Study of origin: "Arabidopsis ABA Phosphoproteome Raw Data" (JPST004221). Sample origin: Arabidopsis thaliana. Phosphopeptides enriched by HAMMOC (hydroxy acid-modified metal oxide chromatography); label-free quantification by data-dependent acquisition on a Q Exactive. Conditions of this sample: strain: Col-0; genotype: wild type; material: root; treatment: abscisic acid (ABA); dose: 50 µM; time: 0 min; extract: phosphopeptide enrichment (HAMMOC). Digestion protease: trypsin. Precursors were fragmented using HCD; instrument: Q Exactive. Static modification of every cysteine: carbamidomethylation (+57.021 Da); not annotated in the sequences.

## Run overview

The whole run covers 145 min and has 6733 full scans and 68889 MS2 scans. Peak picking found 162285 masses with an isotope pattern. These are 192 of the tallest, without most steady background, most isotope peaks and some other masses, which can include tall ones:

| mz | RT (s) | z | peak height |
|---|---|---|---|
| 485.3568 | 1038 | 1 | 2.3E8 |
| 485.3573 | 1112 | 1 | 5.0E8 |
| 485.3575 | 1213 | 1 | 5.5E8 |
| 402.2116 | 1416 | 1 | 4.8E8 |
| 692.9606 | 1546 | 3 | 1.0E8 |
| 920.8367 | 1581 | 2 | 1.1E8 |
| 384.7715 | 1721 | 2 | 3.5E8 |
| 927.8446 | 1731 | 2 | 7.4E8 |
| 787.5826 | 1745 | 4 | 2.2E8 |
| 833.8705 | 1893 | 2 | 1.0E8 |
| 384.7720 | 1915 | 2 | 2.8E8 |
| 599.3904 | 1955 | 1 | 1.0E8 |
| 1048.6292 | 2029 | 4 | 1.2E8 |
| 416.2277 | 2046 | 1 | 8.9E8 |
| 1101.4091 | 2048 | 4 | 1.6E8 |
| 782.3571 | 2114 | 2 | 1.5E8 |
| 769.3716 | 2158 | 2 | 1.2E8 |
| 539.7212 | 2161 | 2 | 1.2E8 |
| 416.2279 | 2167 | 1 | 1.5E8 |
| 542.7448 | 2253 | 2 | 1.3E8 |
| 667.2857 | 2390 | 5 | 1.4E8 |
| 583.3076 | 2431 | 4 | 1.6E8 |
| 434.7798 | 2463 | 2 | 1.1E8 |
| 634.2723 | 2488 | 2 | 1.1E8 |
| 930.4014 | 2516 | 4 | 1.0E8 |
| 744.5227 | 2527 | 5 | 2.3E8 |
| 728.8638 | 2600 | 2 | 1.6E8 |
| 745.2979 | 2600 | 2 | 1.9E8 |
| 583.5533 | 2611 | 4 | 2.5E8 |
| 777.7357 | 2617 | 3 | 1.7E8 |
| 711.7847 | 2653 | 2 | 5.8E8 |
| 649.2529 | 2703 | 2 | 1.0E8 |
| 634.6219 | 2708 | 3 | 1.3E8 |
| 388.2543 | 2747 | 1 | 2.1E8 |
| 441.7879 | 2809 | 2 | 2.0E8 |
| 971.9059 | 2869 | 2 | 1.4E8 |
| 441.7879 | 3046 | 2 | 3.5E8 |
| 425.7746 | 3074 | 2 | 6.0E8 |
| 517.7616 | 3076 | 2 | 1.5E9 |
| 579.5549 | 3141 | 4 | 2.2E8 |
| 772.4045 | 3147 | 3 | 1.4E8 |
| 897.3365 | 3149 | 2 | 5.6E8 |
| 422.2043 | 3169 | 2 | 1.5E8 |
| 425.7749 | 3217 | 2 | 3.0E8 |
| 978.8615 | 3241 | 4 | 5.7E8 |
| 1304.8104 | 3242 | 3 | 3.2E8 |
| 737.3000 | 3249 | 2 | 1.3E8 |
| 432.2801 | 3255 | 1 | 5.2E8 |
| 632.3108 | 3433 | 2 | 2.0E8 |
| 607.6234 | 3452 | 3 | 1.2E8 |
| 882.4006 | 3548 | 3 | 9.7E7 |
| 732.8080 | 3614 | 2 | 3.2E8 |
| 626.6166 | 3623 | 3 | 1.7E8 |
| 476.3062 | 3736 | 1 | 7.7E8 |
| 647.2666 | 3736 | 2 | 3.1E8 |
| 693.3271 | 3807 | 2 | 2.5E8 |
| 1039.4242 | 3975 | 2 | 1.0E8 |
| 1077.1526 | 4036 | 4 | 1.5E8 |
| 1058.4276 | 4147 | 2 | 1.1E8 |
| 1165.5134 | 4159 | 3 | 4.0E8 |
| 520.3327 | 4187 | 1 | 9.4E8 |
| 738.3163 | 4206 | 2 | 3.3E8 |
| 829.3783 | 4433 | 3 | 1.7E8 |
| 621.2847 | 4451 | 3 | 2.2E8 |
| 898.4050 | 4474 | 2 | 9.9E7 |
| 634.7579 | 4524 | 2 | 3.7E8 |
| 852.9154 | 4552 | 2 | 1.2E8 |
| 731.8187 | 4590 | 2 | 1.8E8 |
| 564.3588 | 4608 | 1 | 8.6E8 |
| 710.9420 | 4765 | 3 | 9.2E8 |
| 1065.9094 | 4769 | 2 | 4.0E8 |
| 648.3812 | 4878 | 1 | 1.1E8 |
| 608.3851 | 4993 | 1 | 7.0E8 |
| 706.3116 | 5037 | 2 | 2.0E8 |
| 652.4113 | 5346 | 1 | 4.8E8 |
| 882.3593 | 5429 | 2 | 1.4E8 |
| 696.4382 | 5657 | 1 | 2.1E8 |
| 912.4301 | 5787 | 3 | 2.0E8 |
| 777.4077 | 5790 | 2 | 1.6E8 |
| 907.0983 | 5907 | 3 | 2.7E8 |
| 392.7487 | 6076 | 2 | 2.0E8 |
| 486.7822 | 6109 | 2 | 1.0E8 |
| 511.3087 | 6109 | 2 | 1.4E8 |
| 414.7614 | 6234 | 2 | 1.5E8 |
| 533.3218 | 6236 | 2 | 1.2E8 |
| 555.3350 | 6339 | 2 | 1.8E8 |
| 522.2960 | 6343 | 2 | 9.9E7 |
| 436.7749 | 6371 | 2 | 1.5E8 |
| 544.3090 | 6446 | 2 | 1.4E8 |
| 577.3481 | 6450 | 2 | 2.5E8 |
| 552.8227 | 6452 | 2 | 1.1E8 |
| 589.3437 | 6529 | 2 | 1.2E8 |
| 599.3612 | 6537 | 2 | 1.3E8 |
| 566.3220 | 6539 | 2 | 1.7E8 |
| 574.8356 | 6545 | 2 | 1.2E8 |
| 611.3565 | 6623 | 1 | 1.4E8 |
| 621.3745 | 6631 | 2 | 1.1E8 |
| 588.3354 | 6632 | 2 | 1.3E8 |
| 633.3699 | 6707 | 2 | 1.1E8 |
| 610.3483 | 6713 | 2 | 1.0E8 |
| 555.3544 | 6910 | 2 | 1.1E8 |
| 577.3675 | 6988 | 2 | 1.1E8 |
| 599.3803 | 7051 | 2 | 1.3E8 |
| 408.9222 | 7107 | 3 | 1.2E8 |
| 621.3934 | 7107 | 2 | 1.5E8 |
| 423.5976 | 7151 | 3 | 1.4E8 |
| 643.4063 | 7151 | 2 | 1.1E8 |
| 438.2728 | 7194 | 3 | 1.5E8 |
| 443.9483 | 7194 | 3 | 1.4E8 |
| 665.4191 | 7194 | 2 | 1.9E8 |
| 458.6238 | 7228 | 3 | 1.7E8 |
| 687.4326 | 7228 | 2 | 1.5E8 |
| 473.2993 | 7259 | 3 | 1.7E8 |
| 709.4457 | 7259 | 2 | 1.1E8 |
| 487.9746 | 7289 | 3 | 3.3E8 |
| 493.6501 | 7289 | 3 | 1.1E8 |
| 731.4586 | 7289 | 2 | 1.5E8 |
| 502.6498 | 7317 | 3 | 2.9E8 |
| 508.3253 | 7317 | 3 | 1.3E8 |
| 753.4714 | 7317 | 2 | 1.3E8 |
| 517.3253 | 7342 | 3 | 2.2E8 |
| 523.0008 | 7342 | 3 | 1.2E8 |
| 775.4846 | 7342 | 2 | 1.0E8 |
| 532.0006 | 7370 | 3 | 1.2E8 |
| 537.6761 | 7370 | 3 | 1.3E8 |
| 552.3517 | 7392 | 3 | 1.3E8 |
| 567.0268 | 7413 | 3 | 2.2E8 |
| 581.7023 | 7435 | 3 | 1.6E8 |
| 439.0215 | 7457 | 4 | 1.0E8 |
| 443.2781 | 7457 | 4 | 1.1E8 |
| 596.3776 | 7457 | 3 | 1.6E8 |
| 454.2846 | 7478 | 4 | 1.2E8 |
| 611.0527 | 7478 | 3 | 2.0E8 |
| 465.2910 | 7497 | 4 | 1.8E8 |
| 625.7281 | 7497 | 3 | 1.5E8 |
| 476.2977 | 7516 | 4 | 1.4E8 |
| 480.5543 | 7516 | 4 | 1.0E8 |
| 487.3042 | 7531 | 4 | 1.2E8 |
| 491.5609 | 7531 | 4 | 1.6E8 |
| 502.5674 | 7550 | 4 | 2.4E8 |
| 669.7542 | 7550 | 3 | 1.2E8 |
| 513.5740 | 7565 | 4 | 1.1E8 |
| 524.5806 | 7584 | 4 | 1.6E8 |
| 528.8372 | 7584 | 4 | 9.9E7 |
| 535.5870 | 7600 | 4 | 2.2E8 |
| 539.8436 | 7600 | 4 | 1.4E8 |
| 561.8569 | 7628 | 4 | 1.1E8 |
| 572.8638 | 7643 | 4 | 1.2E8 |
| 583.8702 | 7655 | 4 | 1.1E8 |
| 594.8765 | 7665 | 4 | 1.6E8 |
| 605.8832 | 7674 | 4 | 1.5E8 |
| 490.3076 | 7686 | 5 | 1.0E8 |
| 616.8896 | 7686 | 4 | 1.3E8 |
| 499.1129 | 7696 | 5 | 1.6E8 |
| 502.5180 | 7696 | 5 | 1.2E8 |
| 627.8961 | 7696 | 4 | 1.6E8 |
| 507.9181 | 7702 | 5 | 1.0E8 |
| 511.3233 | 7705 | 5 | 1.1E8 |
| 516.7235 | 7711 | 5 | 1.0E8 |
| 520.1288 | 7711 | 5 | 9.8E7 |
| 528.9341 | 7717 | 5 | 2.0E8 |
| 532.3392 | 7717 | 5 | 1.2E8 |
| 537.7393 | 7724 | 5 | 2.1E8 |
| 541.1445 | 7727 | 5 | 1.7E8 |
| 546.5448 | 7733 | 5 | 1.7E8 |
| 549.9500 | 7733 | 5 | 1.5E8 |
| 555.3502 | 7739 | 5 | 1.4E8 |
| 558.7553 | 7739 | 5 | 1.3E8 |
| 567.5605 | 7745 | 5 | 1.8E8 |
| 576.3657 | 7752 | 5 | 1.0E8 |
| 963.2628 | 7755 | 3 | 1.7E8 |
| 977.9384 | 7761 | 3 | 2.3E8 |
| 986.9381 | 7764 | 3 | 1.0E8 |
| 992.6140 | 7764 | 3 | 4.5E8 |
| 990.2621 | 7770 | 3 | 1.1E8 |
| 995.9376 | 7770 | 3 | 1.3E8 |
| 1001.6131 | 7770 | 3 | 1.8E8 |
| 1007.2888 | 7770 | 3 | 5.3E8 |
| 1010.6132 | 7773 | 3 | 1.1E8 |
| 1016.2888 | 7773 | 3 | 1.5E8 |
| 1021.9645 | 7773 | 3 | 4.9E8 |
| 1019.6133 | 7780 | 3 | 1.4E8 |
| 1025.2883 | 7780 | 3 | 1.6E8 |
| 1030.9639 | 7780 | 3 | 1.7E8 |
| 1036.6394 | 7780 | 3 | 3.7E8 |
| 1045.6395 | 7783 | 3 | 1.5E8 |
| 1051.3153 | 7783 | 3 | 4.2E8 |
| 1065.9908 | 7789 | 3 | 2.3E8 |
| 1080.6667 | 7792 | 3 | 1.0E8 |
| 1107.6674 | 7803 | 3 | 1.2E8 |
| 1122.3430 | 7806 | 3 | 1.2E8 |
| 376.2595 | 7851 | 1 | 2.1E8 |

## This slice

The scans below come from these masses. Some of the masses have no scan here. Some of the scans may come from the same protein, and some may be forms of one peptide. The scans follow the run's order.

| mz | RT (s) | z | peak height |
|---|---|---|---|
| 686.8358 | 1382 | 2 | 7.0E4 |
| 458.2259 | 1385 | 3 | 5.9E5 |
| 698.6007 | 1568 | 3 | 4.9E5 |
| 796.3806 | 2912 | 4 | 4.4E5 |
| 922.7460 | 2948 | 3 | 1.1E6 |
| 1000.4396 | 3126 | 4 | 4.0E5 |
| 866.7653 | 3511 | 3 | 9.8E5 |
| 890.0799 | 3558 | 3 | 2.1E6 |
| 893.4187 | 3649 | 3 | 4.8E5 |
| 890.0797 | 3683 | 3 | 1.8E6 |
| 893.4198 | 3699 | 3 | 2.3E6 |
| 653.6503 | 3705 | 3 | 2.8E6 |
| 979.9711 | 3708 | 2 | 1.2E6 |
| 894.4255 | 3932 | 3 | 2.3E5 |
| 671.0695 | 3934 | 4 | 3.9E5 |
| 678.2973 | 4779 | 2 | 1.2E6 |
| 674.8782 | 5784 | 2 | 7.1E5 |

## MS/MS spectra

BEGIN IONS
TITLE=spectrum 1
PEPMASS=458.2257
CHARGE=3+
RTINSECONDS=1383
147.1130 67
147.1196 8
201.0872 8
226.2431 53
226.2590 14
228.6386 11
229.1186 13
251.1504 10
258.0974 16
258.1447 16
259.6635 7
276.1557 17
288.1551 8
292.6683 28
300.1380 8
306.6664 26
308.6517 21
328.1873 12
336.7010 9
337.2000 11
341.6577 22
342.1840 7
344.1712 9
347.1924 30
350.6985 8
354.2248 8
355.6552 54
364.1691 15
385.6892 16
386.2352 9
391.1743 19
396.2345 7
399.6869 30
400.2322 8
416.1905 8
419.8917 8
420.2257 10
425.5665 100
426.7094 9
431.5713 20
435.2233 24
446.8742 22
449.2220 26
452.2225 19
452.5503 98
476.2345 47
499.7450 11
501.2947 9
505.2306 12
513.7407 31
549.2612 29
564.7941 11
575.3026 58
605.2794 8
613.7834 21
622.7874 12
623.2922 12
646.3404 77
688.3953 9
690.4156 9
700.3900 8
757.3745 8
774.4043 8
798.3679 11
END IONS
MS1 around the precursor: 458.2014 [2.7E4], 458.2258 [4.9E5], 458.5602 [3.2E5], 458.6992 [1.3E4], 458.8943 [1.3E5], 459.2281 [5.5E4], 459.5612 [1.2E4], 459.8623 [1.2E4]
Best match: KRS[+79.9663]FQAVEAEK, high, 99%
Protein: Protein IQ-DOMAIN 29 (IQD29, A0A1P8B0B7)
Peak labels:
p-H3PO4+++: 425.5665
p-NH3+++: 452.5503
y6: 646.3404
y1: 147.1130
y5: 575.3026
b5-NH3++: 355.6552
y4: 476.2345
b8++: 513.7407
y3: 347.1924
b6++: 399.6869
b9++: 549.2612
b7++: 449.2220
b10++: 613.7834
p-H2O+++: 452.2225
b6-NH3++: 391.1743
y2: 276.1557
y2-H2O: 258.1447
b5++: 364.1691
VE internal: 229.1186
y10++ iso1: 623.2922
b8-NH3++: 505.2306
y10++: 622.7874
b10-H3PO4++: 564.7941
b6: 798.3679
b4-H3PO4++: 251.1504
b4-H3PO4: 501.2947
y7: 774.4043
b6-H3PO4++: 350.6985
EA internal: 201.0872
b7-H3PO4++: 400.2322
y5++: 288.1551
y7-NH3: 757.3745
b4++: 300.1380
b6-H3PO4: 700.3900
b3-H3PO4: 354.2248

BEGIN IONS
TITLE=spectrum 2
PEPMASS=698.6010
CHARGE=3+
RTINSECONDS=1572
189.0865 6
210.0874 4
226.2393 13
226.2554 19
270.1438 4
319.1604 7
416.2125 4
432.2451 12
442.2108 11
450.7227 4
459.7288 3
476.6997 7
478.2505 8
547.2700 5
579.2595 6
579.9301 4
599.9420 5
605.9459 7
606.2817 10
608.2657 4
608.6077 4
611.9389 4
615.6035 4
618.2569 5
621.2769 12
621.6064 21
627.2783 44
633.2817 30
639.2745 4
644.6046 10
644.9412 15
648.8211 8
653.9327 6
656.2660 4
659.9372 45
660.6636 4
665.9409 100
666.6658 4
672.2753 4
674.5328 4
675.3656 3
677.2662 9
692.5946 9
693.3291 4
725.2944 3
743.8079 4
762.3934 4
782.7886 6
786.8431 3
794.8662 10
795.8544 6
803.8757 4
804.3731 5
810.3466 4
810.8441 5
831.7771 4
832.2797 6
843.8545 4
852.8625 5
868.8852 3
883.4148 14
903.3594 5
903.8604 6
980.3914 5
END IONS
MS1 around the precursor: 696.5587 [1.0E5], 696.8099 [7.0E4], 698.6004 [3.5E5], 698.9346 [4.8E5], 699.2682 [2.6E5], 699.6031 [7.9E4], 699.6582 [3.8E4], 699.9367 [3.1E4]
Best match: GSM[+15.9949]NSDRS[+79.9663]FSS[+79.9663]SKDIGDK, low, 45%; alternatively GSM[+15.9949]NS[+79.9663]DRSFSS[+79.9663]SKDIGDK, very low, 30%; alternatively GSM[+15.9949]NSDRS[+79.9663]FS[+79.9663]SSKDIGDK, very low, 5%
Protein: Protein IQ-DOMAIN 29 (IQD29, A0A1P8B0B7), if the peptide is right
Peak labels under the best match:
p-H3PO4+++: 665.9409
y4: 432.2451
p-CH4SO+++: 677.2662
p-H2O+++: 692.5946
y3: 319.1604
b14++ iso1: 832.2797
b14-H3PO4++: 782.7886
y5: 547.2700
y15-H3PO4++: 852.8625
b9-H3PO4: 980.3914
y12++: 743.8079
y7: 762.3934
b14++: 831.7771
y8-H3PO4++: 416.2125
y9-H3PO4++: 459.7288
y6: 675.3656

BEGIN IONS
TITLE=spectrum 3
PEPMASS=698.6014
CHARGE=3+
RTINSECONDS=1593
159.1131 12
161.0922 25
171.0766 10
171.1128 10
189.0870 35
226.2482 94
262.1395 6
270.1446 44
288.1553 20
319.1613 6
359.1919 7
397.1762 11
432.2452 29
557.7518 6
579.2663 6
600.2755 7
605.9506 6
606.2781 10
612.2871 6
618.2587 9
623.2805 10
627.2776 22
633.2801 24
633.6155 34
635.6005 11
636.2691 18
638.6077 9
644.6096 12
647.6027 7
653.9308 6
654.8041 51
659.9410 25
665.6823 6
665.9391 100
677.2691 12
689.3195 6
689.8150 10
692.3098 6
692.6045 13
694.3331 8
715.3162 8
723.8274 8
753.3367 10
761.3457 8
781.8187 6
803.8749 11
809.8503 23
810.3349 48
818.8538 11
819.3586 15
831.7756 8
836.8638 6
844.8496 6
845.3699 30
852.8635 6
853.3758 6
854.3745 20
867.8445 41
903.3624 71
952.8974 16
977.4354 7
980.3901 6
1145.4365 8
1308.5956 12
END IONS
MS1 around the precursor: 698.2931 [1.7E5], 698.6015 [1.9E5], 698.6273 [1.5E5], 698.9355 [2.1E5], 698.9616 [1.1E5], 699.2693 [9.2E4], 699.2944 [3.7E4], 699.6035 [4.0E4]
Best match: GSM[+15.9949]NS[+79.9663]DRSFSS[+79.9663]SKDIGDK, very low, 15%; alternatively GSM[+15.9949]NS[+79.9663]DRSFS[+79.9663]SSKDIGDK, very low, 15%; alternatively GSM[+15.9949]NS[+79.9663]DRSFSSS[+79.9663]KDIGDK, very low, 15%; alternatively GSM[+15.9949]NSDRSFSS[+79.9663]S[+79.9663]KDIGDK, very low, 10%
Protein: Protein IQ-DOMAIN 29 (IQD29, A0A1P8B0B7), if the peptide is right
Peak labels under the best match:
p-H3PO4+++: 665.9391
b16-H3PO4++: 867.8445
y4: 432.2452
p-CH4SO+++: 677.2691
b14++: 831.7756
b9-H3PO4: 980.3901
y2: 262.1395
y3: 319.1613
y15-H3PO4++: 852.8635

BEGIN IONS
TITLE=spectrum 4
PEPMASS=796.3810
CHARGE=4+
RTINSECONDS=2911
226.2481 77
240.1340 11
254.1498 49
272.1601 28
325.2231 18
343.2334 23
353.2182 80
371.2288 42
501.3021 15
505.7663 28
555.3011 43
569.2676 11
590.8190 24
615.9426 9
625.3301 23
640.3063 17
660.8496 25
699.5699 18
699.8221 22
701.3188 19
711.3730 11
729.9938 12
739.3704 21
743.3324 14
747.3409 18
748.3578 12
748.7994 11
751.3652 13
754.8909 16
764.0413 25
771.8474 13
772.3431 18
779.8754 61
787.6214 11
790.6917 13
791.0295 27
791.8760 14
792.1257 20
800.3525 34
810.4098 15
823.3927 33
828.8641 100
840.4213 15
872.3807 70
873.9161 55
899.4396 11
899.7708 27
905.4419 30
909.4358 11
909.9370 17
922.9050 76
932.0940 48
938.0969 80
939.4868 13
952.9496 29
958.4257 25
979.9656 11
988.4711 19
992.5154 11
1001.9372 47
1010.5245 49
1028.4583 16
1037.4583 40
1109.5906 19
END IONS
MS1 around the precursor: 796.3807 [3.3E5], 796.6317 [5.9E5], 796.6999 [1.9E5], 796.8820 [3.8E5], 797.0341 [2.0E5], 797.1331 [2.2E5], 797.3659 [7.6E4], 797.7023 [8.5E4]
Best match: LASVPSGGGGGVAVASATSGGGGGGGASAAES[+79.9663]KKEEK, medium, 80%; alternatively LASVPSGGGGGVAVASATSGGGGGGGAS[+79.9663]AAESKKEEK, very low, 5%
Protein: Large ribosomal subunit protein P2y (RPP2B, Q9SLF7)
Peak labels under the best match:
y18++: 828.8641
b4-H2O: 353.2182
y33+++: 938.0969
y20++: 922.9050
y19++: 872.3807
y18-H3PO4++: 779.8754
y20-H3PO4++: 873.9161
b3-H2O: 254.1498
b13: 1010.5245
y22++: 1001.9372
b4: 371.2288
y23++: 1037.4583
y17++: 800.3525
y19-H3PO4++: 823.3927
y22-H3PO4++: 952.9496
b3: 272.1601
y21++: 958.4257
a4: 343.2334
p-NH3++++: 792.1257
y23-H3PO4++: 988.4711
b14: 1109.5906
y16++ iso1: 772.3431
y21-H3PO4++ iso1: 909.9370
y8: 1028.4583
b11: 840.4213
p-H2O++++: 791.8760
y15++: 743.3324
y17-H3PO4++: 751.3652
y16++: 771.8474
b12: 939.4868
y21-H3PO4++: 909.4358
b13-H2O: 992.5154

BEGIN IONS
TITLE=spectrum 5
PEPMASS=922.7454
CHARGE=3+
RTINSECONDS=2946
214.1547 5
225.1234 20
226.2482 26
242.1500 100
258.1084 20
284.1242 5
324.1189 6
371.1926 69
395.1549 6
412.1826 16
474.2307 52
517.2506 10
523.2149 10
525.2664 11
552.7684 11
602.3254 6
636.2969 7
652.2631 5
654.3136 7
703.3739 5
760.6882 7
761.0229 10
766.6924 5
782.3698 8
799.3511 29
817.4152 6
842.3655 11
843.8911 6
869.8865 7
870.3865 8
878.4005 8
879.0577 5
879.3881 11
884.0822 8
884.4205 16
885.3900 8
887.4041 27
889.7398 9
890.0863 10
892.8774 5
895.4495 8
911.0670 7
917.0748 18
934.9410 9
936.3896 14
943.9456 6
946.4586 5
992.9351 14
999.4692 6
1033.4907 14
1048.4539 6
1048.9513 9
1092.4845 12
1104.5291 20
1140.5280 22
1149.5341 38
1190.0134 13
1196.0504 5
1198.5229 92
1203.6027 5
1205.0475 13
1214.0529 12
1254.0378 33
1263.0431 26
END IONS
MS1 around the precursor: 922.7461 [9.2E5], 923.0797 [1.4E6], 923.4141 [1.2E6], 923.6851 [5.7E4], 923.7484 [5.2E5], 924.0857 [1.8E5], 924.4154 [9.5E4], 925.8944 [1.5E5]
Best match: IQEPDAQISS[+79.9663]ENGNVASENTKPSDR, high, 98%
Protein: Protein IQ-DOMAIN 29 (IQD29, A0A1P8B0B7)
Peak labels:
b2: 242.1500
y22++: 1198.5229
b3: 371.1926
y4: 474.2307
y22-H3PO4++: 1149.5341
y23-H2O++: 1254.0378
y22+++: 799.3511
y17-H3PO4++: 887.4041
y23++: 1263.0431
QE internal: 258.1084
b2-NH3: 225.1234
y10: 1104.5291
p-NH3+++: 917.0748
PDAQ internal: 412.1826
y17++: 936.3896
y18++: 992.9351
y9: 1033.4907
y22-NH3++: 1190.0134
y20++: 1092.4845
y23-H3PO4++: 1214.0529
y10++: 552.7684
PDAQI internal: 525.2664
y23+++: 842.3655
p-H3PO4+++: 890.0863
y9++: 517.2506
y19-NH3++ iso1: 1048.9513
b7: 782.3698
b8: 895.4495
b6: 654.3136
b6-H2O: 636.2969
y5: 602.3254
y19-NH3++: 1048.4539
y18-H3PO4++: 943.9456
y16-H3PO4++: 843.8911
y7: 817.4152
a2: 214.1547
PDA internal: 284.1242
y8: 946.4586
y16++: 892.8774
y6: 703.3739
y11: 1203.6027

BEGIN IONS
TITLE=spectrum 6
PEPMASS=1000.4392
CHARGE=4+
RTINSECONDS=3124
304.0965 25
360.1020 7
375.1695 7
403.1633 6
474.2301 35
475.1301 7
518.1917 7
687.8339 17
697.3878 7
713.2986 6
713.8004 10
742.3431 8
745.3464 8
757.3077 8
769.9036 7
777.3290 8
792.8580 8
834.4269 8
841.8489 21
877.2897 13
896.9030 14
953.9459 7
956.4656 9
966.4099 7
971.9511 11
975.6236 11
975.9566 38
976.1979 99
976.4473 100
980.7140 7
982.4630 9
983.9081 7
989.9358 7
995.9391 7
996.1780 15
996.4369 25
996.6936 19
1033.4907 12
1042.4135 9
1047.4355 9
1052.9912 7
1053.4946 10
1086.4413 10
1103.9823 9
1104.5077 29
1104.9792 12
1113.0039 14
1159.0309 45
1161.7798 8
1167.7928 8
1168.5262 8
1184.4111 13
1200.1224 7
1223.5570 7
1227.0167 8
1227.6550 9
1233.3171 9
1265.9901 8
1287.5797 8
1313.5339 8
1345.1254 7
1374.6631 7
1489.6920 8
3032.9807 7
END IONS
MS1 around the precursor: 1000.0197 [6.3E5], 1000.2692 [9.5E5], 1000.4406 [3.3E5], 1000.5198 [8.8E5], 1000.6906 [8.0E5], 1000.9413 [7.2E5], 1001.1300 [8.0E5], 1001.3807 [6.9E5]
Best match: T[+79.9663]AERDDSAEEKIQEPDAQISSEN[+0.9840]GNVASENTKPSDR, fairly high, 90%
Protein: Protein IQ-DOMAIN 29 (IQD29, A0A1P8B0B7)
Peak labels:
y22++: 1159.0309
y4: 474.2301
p-NH3++++ iso1: 996.4369
b14++: 841.8489
p-NH3++++ iso2: 996.6936
y13++: 687.8339
p-NH3++++: 996.1780
y17++: 896.9030
b10: 1184.4111
y9: 1033.4907
b12++ iso1: 713.8004
y20++ iso1: 1053.4946
b10-H3PO4: 1086.4413
b19++: 1103.9823
b18++: 1047.4355
y14: 1489.6920
b14-H3PO4++: 792.8580
b7-H3PO4: 757.3077
y24++: 1287.5797
b13++: 777.3290
y14++: 745.3464
y13: 1374.6631
p-H2O++++: 995.9391
y23++: 1223.5570
y20++: 1052.9912
b12++: 713.2986

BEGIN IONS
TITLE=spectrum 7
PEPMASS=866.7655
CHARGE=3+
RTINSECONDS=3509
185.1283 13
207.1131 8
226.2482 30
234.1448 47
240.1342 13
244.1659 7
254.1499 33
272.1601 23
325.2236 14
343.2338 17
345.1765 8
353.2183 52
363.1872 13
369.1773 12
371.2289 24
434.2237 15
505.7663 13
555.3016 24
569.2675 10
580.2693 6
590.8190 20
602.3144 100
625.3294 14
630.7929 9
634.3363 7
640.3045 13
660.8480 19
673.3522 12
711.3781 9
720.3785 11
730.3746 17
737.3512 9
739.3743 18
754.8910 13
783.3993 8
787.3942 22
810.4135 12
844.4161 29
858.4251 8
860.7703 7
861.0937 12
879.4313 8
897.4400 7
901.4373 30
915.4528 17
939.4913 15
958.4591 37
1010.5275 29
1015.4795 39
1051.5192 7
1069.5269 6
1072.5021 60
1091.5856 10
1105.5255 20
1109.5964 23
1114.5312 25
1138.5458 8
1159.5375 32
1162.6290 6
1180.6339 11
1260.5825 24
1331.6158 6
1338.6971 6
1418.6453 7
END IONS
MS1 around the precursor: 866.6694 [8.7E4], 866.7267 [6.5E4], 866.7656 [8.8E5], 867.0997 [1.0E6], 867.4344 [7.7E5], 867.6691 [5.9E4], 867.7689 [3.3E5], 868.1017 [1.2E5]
Best match: LASVPSGGGGGVAVASATSGGGGGGGAPAAESK, high, 99%
Protein: a variant or close relative of Large ribosomal subunit protein P2y (RPP2B, Q9SLF7)
Peak labels:
y6: 602.3144
y14: 1072.5021
b4-H2O: 353.2183
y2: 234.1448
y13: 1015.4795
y12: 958.4591
b3-H2O: 254.1499
y15: 1159.5375
y11: 901.4373
y10: 844.4161
b13: 1010.5275
y29++: 1114.5312
b4: 371.2289
y16: 1260.5825
b3: 272.1601
b14: 1109.5964
y9: 787.3942
y29-H2O++: 1105.5255
a4: 343.2338
y8: 730.3746
y4: 434.2237
b12: 939.4913
y3: 363.1872
APA internal: 240.1342
b2: 185.1283
y7: 673.3522
PAAE internal: 369.1773
p-NH3+++: 861.0937
b15: 1180.6339
b14-H2O: 1091.5856
y16++: 630.7929
b10: 783.3993
y3-H2O: 345.1765
a3: 244.1659
y18: 1418.6453
y17: 1331.6158
b17: 1338.6971
y15++: 580.2693
b15-H2O: 1162.6290

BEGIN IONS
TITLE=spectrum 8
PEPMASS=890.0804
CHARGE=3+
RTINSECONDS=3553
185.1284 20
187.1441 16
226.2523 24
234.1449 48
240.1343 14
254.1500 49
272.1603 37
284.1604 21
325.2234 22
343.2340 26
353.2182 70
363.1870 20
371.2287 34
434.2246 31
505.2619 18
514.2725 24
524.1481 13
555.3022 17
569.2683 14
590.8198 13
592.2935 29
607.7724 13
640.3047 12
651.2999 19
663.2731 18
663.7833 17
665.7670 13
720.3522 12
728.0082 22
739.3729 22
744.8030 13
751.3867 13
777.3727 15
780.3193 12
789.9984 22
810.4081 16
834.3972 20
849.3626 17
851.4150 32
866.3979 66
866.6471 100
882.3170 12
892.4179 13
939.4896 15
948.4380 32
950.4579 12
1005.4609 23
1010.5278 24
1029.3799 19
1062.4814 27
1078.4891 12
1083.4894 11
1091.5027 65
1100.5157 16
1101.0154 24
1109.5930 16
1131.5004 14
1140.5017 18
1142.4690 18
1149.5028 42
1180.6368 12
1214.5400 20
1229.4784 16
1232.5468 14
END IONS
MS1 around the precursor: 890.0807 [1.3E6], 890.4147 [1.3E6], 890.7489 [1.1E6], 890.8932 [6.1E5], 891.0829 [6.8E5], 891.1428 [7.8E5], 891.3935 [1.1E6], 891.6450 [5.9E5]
Best match: LASVPSGGGGGVAVASATS[+79.9663]GGGGGGGASAAESK, fairly high, 95%
Protein: Large ribosomal subunit protein P2y (RPP2B, Q9SLF7)
Peak labels:
b4-H2O: 353.2182
b3-H2O: 254.1500
y2: 234.1449
y29++: 1149.5028
b3: 272.1603
b4: 371.2287
y12: 948.4380
y4: 434.2246
y6: 592.2935
y14: 1062.4814
a4: 343.2340
y29-H3PO4++ iso1: 1101.0154
b13: 1010.5278
y13: 1005.4609
SVP internal: 284.1604
b2: 185.1284
y10: 834.3972
y3: 363.1870
y5: 505.2619
y29-H2O++: 1140.5017
b14: 1109.5930
y15: 1229.4784
y29-H3PO4++: 1100.5157
y9: 777.3727
b12: 939.4896
y15-H3PO4: 1131.5004
y16-H3PO4: 1232.5468
y16++: 665.7670
y18++: 744.8030
b15: 1180.6368
y8: 720.3522
y19++: 780.3193

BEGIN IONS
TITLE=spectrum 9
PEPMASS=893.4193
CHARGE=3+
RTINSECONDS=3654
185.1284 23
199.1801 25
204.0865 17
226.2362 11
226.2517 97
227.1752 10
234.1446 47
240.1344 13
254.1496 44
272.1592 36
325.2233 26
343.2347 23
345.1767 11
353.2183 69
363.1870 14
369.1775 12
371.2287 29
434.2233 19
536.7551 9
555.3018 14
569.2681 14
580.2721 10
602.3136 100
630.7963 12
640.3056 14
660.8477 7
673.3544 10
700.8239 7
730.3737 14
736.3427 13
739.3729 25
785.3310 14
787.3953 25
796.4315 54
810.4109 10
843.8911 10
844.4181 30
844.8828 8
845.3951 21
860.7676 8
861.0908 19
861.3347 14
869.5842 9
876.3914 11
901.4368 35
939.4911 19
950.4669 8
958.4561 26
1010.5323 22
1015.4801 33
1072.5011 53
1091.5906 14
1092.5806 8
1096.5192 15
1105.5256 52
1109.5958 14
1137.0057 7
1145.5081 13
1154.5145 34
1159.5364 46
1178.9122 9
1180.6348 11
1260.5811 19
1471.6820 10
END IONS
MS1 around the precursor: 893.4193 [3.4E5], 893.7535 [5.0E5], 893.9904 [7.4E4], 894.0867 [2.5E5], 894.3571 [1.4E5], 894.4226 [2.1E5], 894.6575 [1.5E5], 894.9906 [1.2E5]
Relative to scan 7, the neutral mass is about 79.96 Da heavier. Recurring here: that scan's y11, y12, y13, y14, y15, y15++, y16 and y16++. Moved by the same mass, divided by the ion's charge: scan 7's y29++ to 1154.5145.
Best match: LASVPSGGGGGVAVAS[+79.9663]ATSGGGGGGGAPAAESK, high, 99%
Protein: a variant or close relative of Large ribosomal subunit protein P2y (RPP2B, Q9SLF7)
Peak labels:
y6: 602.3136
b4-H2O: 353.2183
y14: 1072.5011
y29-H3PO4++: 1105.5256
y2: 234.1446
y15: 1159.5364
b3-H2O: 254.1496
b3: 272.1592
y11: 901.4368
y29++: 1154.5145
y13: 1015.4801
y10: 844.4181
b4: 371.2287
y12: 958.4561
y9: 787.3953
a4: 343.2347
b2: 185.1284
b13: 1010.5323
y4: 434.2233
y16: 1260.5811
b12: 939.4911
b14: 1109.5958
y3: 363.1870
y19++: 785.3310
y8: 730.3737
b14-H2O: 1091.5906
y29-H2O++: 1145.5081
y19-H3PO4++: 736.3427
APA internal: 240.1344
PAAE internal: 369.1775
y16++: 630.7963
b15: 1180.6348
y3-H2O: 345.1767
y19-H3PO4: 1471.6820
y7: 673.3544
y15++: 580.2721
y14++: 536.7551
p-H3PO4+++: 860.7676
y18-H3PO4++: 700.8239

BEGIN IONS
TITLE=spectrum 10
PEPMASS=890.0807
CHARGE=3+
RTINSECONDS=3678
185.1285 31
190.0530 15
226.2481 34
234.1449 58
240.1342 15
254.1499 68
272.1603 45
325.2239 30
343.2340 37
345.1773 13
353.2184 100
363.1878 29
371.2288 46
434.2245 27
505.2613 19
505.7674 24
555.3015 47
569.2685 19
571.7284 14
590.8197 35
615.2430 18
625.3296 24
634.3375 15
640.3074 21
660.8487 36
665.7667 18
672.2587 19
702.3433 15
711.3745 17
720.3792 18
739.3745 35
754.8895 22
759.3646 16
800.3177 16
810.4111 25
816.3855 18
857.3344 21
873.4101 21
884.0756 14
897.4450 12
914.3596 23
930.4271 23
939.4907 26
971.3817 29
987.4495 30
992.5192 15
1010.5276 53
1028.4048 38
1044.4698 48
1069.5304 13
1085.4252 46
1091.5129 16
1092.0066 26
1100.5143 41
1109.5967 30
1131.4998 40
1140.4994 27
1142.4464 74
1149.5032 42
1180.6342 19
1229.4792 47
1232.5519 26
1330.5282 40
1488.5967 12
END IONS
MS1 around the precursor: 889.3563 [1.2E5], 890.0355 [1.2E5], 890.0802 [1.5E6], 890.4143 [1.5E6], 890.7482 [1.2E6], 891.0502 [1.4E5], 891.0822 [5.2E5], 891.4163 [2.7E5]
The same precursor as scan 8, but 2 min later. A modification may sit on another residue here, which would move the fragments between the two sites. Recurring here: that scan's b15, y2, y3, y4, y5, y15, y16++ and y29++.
Best match: LASVPSGGGGGVAVASATSGGGGGGGAS[+79.9663]AAESK, high, 99%
Protein: Large ribosomal subunit protein P2y (RPP2B, Q9SLF7)
Peak labels:
b4-H2O: 353.2184
y14: 1142.4464
b3-H2O: 254.1499
y2: 234.1449
b13: 1010.5276
y14-H3PO4: 1044.4698
y15: 1229.4792
b4: 371.2288
y13: 1085.4252
b3: 272.1603
y29++: 1149.5032
y29-H3PO4++: 1100.5143
y16: 1330.5282
y15-H3PO4: 1131.4998
y12: 1028.4048
a4: 343.2340
b2: 185.1285
y13-H3PO4: 987.4495
b14: 1109.5967
y3: 363.1878
y11: 971.3817
y29-H2O++: 1140.4994
y4: 434.2245
b12: 939.4907
y16-H3PO4: 1232.5519
y12-H3PO4: 930.4271
y10: 914.3596
y9: 857.3344
y11-H3PO4: 873.4101
y6: 672.2587
y5: 505.2613
b15: 1180.6342
y15++: 615.2430
y10-H3PO4: 816.3855
y16++: 665.7667
y8: 800.3177
y9-H3PO4: 759.3646
y8-H3PO4: 702.3433
b13-H2O: 992.5192
p-H2O+++: 884.0756
y14++: 571.7284
y3-H2O: 345.1773
y18: 1488.5967

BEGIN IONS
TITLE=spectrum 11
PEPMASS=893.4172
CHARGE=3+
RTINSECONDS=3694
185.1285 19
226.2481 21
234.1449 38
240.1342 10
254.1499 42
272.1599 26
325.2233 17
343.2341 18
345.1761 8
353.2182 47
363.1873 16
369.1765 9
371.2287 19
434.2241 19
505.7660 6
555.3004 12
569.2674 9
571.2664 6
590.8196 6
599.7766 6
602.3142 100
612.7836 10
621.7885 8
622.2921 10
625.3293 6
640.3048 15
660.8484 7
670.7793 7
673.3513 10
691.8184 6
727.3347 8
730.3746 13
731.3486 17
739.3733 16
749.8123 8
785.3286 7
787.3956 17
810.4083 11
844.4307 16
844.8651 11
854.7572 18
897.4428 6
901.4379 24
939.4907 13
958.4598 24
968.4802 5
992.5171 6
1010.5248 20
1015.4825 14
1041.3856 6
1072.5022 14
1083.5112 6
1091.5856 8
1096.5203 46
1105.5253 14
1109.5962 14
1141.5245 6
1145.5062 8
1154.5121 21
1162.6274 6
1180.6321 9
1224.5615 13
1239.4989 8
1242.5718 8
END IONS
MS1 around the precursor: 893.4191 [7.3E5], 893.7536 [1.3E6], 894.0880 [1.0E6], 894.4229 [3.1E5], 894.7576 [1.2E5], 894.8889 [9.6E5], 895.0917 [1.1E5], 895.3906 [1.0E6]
Same precursor as scan 9. A modification may sit on another residue here, which would move the fragments between the two sites. Shared peaks include that scan's y8, y9, y11, y12, y13, y14, y19++ and y29++.
Best match: LASVPSGGGGGVAVASATS[+79.9663]GGGGGGGAPAAESK, high, 98%
Protein: a variant or close relative of Large ribosomal subunit protein P2y (RPP2B, Q9SLF7)
Peak labels:
y6: 602.3142
b4-H2O: 353.2182
b3-H2O: 254.1499
y2: 234.1449
b3: 272.1599
y12: 958.4598
y11: 901.4379
y29++: 1154.5121
b13: 1010.5248
b4: 371.2287
y4: 434.2241
b2: 185.1285
a4: 343.2341
y9: 787.3956
y3: 363.1873
b14: 1109.5962
y14: 1072.5022
y13: 1015.4825
y29-H3PO4++: 1105.5253
b12: 939.4907
y8: 730.3746
y16-H3PO4++ iso1: 622.2921
y7: 673.3513
APA internal: 240.1342
PAAE internal: 369.1765
b15: 1180.6321
y16-H3PO4: 1242.5718
y29-H2O++: 1145.5062
b14-H2O: 1091.5856
y15: 1239.4989
y3-H2O: 345.1761
y18++: 749.8123
y16-H3PO4++: 621.7885
y19++: 785.3286
y16++: 670.7793
b13-H2O: 992.5171
y15-H3PO4: 1141.5245
y15-H3PO4++: 571.2664
b15-H2O: 1162.6274

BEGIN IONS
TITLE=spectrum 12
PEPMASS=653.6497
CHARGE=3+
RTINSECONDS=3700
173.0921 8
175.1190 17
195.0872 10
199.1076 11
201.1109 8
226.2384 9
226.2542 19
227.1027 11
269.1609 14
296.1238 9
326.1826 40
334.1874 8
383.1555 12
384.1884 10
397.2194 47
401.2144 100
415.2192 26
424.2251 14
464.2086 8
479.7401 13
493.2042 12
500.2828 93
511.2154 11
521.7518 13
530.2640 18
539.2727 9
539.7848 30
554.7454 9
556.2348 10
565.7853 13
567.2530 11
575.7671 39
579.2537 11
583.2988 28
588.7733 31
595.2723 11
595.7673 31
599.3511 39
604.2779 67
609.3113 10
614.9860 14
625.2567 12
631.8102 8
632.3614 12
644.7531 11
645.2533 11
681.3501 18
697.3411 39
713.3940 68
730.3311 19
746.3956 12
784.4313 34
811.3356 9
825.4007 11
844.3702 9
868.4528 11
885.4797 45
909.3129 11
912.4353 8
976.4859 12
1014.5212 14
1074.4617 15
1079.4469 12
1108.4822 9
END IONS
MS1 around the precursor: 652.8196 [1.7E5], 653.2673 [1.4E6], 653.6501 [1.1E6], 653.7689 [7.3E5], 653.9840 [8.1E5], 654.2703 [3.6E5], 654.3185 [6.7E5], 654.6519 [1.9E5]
Best match: T[+79.9663]LHGLQNTETANVVPER, high, 99%
Protein: ATPase 3, plasma membrane-type (AHA3, P20431)
Peak labels:
y3: 401.2144
y4: 500.2828
y6: 713.3940
y8: 885.4797
y5: 599.3511
y7: 784.4313
b6: 730.3311
b13-H3PO4++: 681.3501
y1: 175.1190
b9: 1074.4617
b8-H3PO4++: 424.2251
y9: 1014.5212
b7-H3PO4: 746.3956
b9-H3PO4: 976.4859
y8-NH3: 868.4528
b10-H2O++: 579.2537
PE-CO internal: 199.1076
PE internal: 227.1027
HG internal: 195.0872
y3-NH3: 384.1884
b7: 844.3702
b10-H3PO4++: 539.2727
b12-H3PO4++: 631.8102
y3++: 201.1109
b3-H3PO4: 334.1874
b8-H2O++: 464.2086
TA internal: 173.0921

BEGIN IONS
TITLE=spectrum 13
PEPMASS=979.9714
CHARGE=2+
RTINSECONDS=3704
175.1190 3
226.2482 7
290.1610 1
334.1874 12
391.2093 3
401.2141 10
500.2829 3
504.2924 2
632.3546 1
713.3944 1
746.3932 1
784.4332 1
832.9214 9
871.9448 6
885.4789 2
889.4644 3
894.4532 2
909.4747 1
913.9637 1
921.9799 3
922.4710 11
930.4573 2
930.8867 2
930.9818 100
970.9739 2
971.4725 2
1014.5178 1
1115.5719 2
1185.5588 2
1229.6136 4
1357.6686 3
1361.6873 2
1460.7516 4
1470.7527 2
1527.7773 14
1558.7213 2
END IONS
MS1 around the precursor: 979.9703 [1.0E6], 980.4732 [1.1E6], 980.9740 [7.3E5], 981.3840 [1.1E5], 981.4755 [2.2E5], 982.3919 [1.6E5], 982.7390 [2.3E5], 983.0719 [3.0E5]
Same neutral mass as scan 12, in a different charge state and at about the same time. Shared peaks include that scan's y1, y3, y4, y6, y7, y8 and y9.
Best match: T[+79.9663]LHGLQNTETANVVPER, high, 99%
Protein: ATPase 3, plasma membrane-type (AHA3, P20431)
Peak labels:
p-H3PO4++: 930.9818
y14: 1527.7773
b3-H3PO4: 334.1874
y3: 401.2141
y15++: 832.9214
b14-H3PO4: 1460.7516
y11: 1229.6136
y12: 1357.6686
y16++: 889.4644
y4: 500.2829
b4-H3PO4: 391.2093
y1: 175.1190
p-H2O++ iso1: 971.4725
y13: 1470.7527
b5-H3PO4: 504.2924
y10: 1115.5719
b14: 1558.7213
y8: 885.4789
b13-H3PO4: 1361.6873
p-H2O++: 970.9739
y9: 1014.5178
b7-H3PO4: 746.3932
y6: 713.3944
b6-H3PO4: 632.3546
y7: 784.4332

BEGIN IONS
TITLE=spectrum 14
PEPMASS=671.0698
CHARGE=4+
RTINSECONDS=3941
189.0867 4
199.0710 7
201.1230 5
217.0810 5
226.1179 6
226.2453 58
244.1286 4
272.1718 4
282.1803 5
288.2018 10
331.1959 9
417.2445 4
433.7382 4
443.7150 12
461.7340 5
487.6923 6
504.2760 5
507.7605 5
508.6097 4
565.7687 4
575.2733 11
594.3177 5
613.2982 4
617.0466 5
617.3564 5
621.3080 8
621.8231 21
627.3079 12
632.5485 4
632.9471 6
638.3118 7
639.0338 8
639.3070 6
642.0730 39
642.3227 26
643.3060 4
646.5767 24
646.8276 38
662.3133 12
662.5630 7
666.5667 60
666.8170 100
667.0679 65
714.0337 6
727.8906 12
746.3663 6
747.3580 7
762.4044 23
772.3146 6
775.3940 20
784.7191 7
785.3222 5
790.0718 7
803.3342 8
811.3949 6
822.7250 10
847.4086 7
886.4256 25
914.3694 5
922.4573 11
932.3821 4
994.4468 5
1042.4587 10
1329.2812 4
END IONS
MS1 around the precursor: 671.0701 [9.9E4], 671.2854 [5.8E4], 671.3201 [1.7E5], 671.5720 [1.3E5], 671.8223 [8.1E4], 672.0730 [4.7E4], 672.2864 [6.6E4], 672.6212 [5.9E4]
Best match: ESDLDKDEKS[+79.9663]LVLDKPEQDELR, high, 99%
Protein: Protein IQ-DOMAIN 29 (IQD29, A0A1P8B0B7)
Peak labels:
p-NH3++++: 666.8170
p-NH3++++ iso1: 667.0679
p-H2O++++: 666.5667
p-H3PO4++++ iso1: 646.8276
y5-H2O: 642.3227
y7: 886.4256
p-H3PO4++++: 646.5767
y13-H3PO4++: 762.4044
y10++: 621.8231
y12++: 727.8906
y7++: 443.7150
y2: 288.2018
b9-H2O: 1042.4587
b7: 803.3342
b2-H2O: 199.0710
y18+++: 746.3663
y13++: 811.3949
y20++++: 617.0466
b7-H2O: 785.3222
b8-H2O: 914.3694
b2: 217.0810
y8++: 507.7605
b8: 932.3821
DK internal: 244.1286
y5-NH3: 643.3060
a2: 189.0867
y3: 417.2445
y10-NH3++: 613.2982

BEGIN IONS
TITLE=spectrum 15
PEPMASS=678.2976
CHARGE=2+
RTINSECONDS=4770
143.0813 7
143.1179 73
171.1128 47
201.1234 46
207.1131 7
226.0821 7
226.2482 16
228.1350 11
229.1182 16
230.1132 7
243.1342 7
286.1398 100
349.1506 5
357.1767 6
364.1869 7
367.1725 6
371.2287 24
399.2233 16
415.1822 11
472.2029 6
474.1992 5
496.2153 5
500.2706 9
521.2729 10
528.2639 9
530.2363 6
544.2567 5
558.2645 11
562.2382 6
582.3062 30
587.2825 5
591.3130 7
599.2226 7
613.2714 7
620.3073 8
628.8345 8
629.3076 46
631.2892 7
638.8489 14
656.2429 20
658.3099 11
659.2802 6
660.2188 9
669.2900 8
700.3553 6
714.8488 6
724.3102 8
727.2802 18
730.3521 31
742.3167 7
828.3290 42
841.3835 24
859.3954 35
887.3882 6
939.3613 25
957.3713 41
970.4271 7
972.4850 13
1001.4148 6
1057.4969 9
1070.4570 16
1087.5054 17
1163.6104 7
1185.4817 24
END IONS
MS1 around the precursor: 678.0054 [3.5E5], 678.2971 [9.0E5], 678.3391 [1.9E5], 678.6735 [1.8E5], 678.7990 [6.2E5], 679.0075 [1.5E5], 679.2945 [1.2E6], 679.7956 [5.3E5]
Best match: GLDIETAGHYT[+79.9663]V, high, 99%
Protein: ATPase 3, plasma membrane-type (AHA3, P20431)
Peak labels:
b3: 286.1398
a2: 143.1179
b2: 171.1128
y2-H3PO4: 201.1234
b6: 629.3076
y7: 828.3290
y8: 957.3713
y8-H3PO4: 859.3954
y7-H3PO4: 730.3521
y8-H2O: 939.3613
a4: 371.2287
y10: 1185.4817
y5: 656.2429
y6: 727.2802
y10-H3PO4: 1087.5054
LD internal: 229.1182
y9: 1070.4570
b4: 399.2233
y9-H3PO4: 972.4850
y5-H3PO4: 558.2645
b10: 1057.4969
a5: 500.2706
b5: 528.2639
p-H2O++: 669.2900
TAG internal: 230.1132
IE internal: 243.1342
y4: 599.2226
y3-H3PO4: 364.1869
b7: 700.3553
TAGH internal: 367.1725
y10-H3PO4++: 544.2567

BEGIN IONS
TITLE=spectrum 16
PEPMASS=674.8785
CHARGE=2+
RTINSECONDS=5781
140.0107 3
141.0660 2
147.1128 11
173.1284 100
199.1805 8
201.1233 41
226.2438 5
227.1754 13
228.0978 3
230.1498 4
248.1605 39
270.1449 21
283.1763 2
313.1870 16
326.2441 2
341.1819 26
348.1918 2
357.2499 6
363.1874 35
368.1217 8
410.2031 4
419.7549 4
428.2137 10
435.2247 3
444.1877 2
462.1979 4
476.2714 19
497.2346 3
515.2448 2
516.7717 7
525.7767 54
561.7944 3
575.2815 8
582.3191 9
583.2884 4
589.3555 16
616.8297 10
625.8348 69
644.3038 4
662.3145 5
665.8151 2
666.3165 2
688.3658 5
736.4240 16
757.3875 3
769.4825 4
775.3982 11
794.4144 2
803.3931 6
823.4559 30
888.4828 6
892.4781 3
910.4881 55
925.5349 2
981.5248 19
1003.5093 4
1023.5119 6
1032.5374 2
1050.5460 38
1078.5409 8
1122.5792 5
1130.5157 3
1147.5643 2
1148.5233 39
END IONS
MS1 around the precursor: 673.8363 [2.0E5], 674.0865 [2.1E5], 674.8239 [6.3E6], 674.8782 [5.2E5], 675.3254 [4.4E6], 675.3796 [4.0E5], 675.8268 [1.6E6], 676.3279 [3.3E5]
Best match: LLVSS[+79.9663]PTTLPLK, low, 60%; alternatively LLVS[+79.9663]SPTTLPLK, very low, 30%
Protein: Protein IQ-DOMAIN 29 (IQD29, A0A1P8B0B7)
Peak labels under the best match:
b2: 227.1754
y1: 147.1128
a2: 199.1805
y9: 1023.5119
y3: 357.2499
y10: 1122.5792
y7: 769.4825
y8-H3PO4++: 419.7549
y10++: 561.7944
y9-H3PO4: 925.5349
b3: 326.2441

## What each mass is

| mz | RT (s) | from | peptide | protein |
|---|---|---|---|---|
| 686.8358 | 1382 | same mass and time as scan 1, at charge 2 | KRS[+79.9663]FQAVEAEK | IQD29 |
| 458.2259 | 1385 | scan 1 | KRS[+79.9663]FQAVEAEK | IQD29 |
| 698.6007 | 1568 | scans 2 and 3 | GSM[+15.9949]NSDRS[+79.9663]FSS[+79.9663]SKDIGDK (only a guess) | IQD29, if the peptide is right |
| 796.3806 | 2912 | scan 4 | LASVPSGGGGGVAVASATSGGGGGGGASAAES[+79.9663]KKEEK (site uncertain) | RPP2B |
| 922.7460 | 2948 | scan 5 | IQEPDAQISS[+79.9663]ENGNVASENTKPSDR | IQD29 |
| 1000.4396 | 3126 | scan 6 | T[+79.9663]AERDDSAEEKIQEPDAQISSEN[+0.9840]GNVASENTKPSDR | IQD29 |
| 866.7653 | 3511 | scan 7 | LASVPSGGGGGVAVASATSGGGGGGGAPAAESK | a variant or close relative of RPP2B |
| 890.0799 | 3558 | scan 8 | LASVPSGGGGGVAVASATS[+79.9663]GGGGGGGASAAESK | RPP2B |
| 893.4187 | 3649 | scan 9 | LASVPSGGGGGVAVAS[+79.9663]ATSGGGGGGGAPAAESK | a variant or close relative of RPP2B |
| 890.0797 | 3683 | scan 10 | LASVPSGGGGGVAVASATSGGGGGGGAS[+79.9663]AAESK | RPP2B |
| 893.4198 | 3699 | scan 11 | LASVPSGGGGGVAVASATS[+79.9663]GGGGGGGAPAAESK | a variant or close relative of RPP2B |
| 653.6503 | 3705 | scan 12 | T[+79.9663]LHGLQNTETANVVPER | AHA3 |
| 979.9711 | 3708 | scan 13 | T[+79.9663]LHGLQNTETANVVPER | AHA3 |
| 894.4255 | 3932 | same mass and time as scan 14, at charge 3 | ESDLDKDEKS[+79.9663]LVLDKPEQDELR | IQD29 |
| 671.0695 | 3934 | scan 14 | ESDLDKDEKS[+79.9663]LVLDKPEQDELR | IQD29 |
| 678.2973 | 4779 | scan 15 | GLDIETAGHYT[+79.9663]V | AHA3 |
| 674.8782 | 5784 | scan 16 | LLVSS[+79.9663]PTTLPLK (site uncertain) | IQD29 |

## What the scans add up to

- Scans 1, 5, 6, 14 and 16: 5 peptides of Protein IQ-DOMAIN 29 (IQD29, A0A1P8B0B7). These scans cover residues 212-223, 265-275, 415-436 and 450-485 of its 597 residues. Scans 2 and 3 may belong here too.
- Scans 4, 7, 8, 9, 10 and 11: 3 peptides of Large ribosomal subunit protein P2y (RPP2B, Q9SLF7) or of its close relatives.
- Scans 12, 13 and 15: 2 peptides of ATPase 3, plasma membrane-type (AHA3, P20431). These scans cover residues 882-898 and 938-949 of its 949 residues.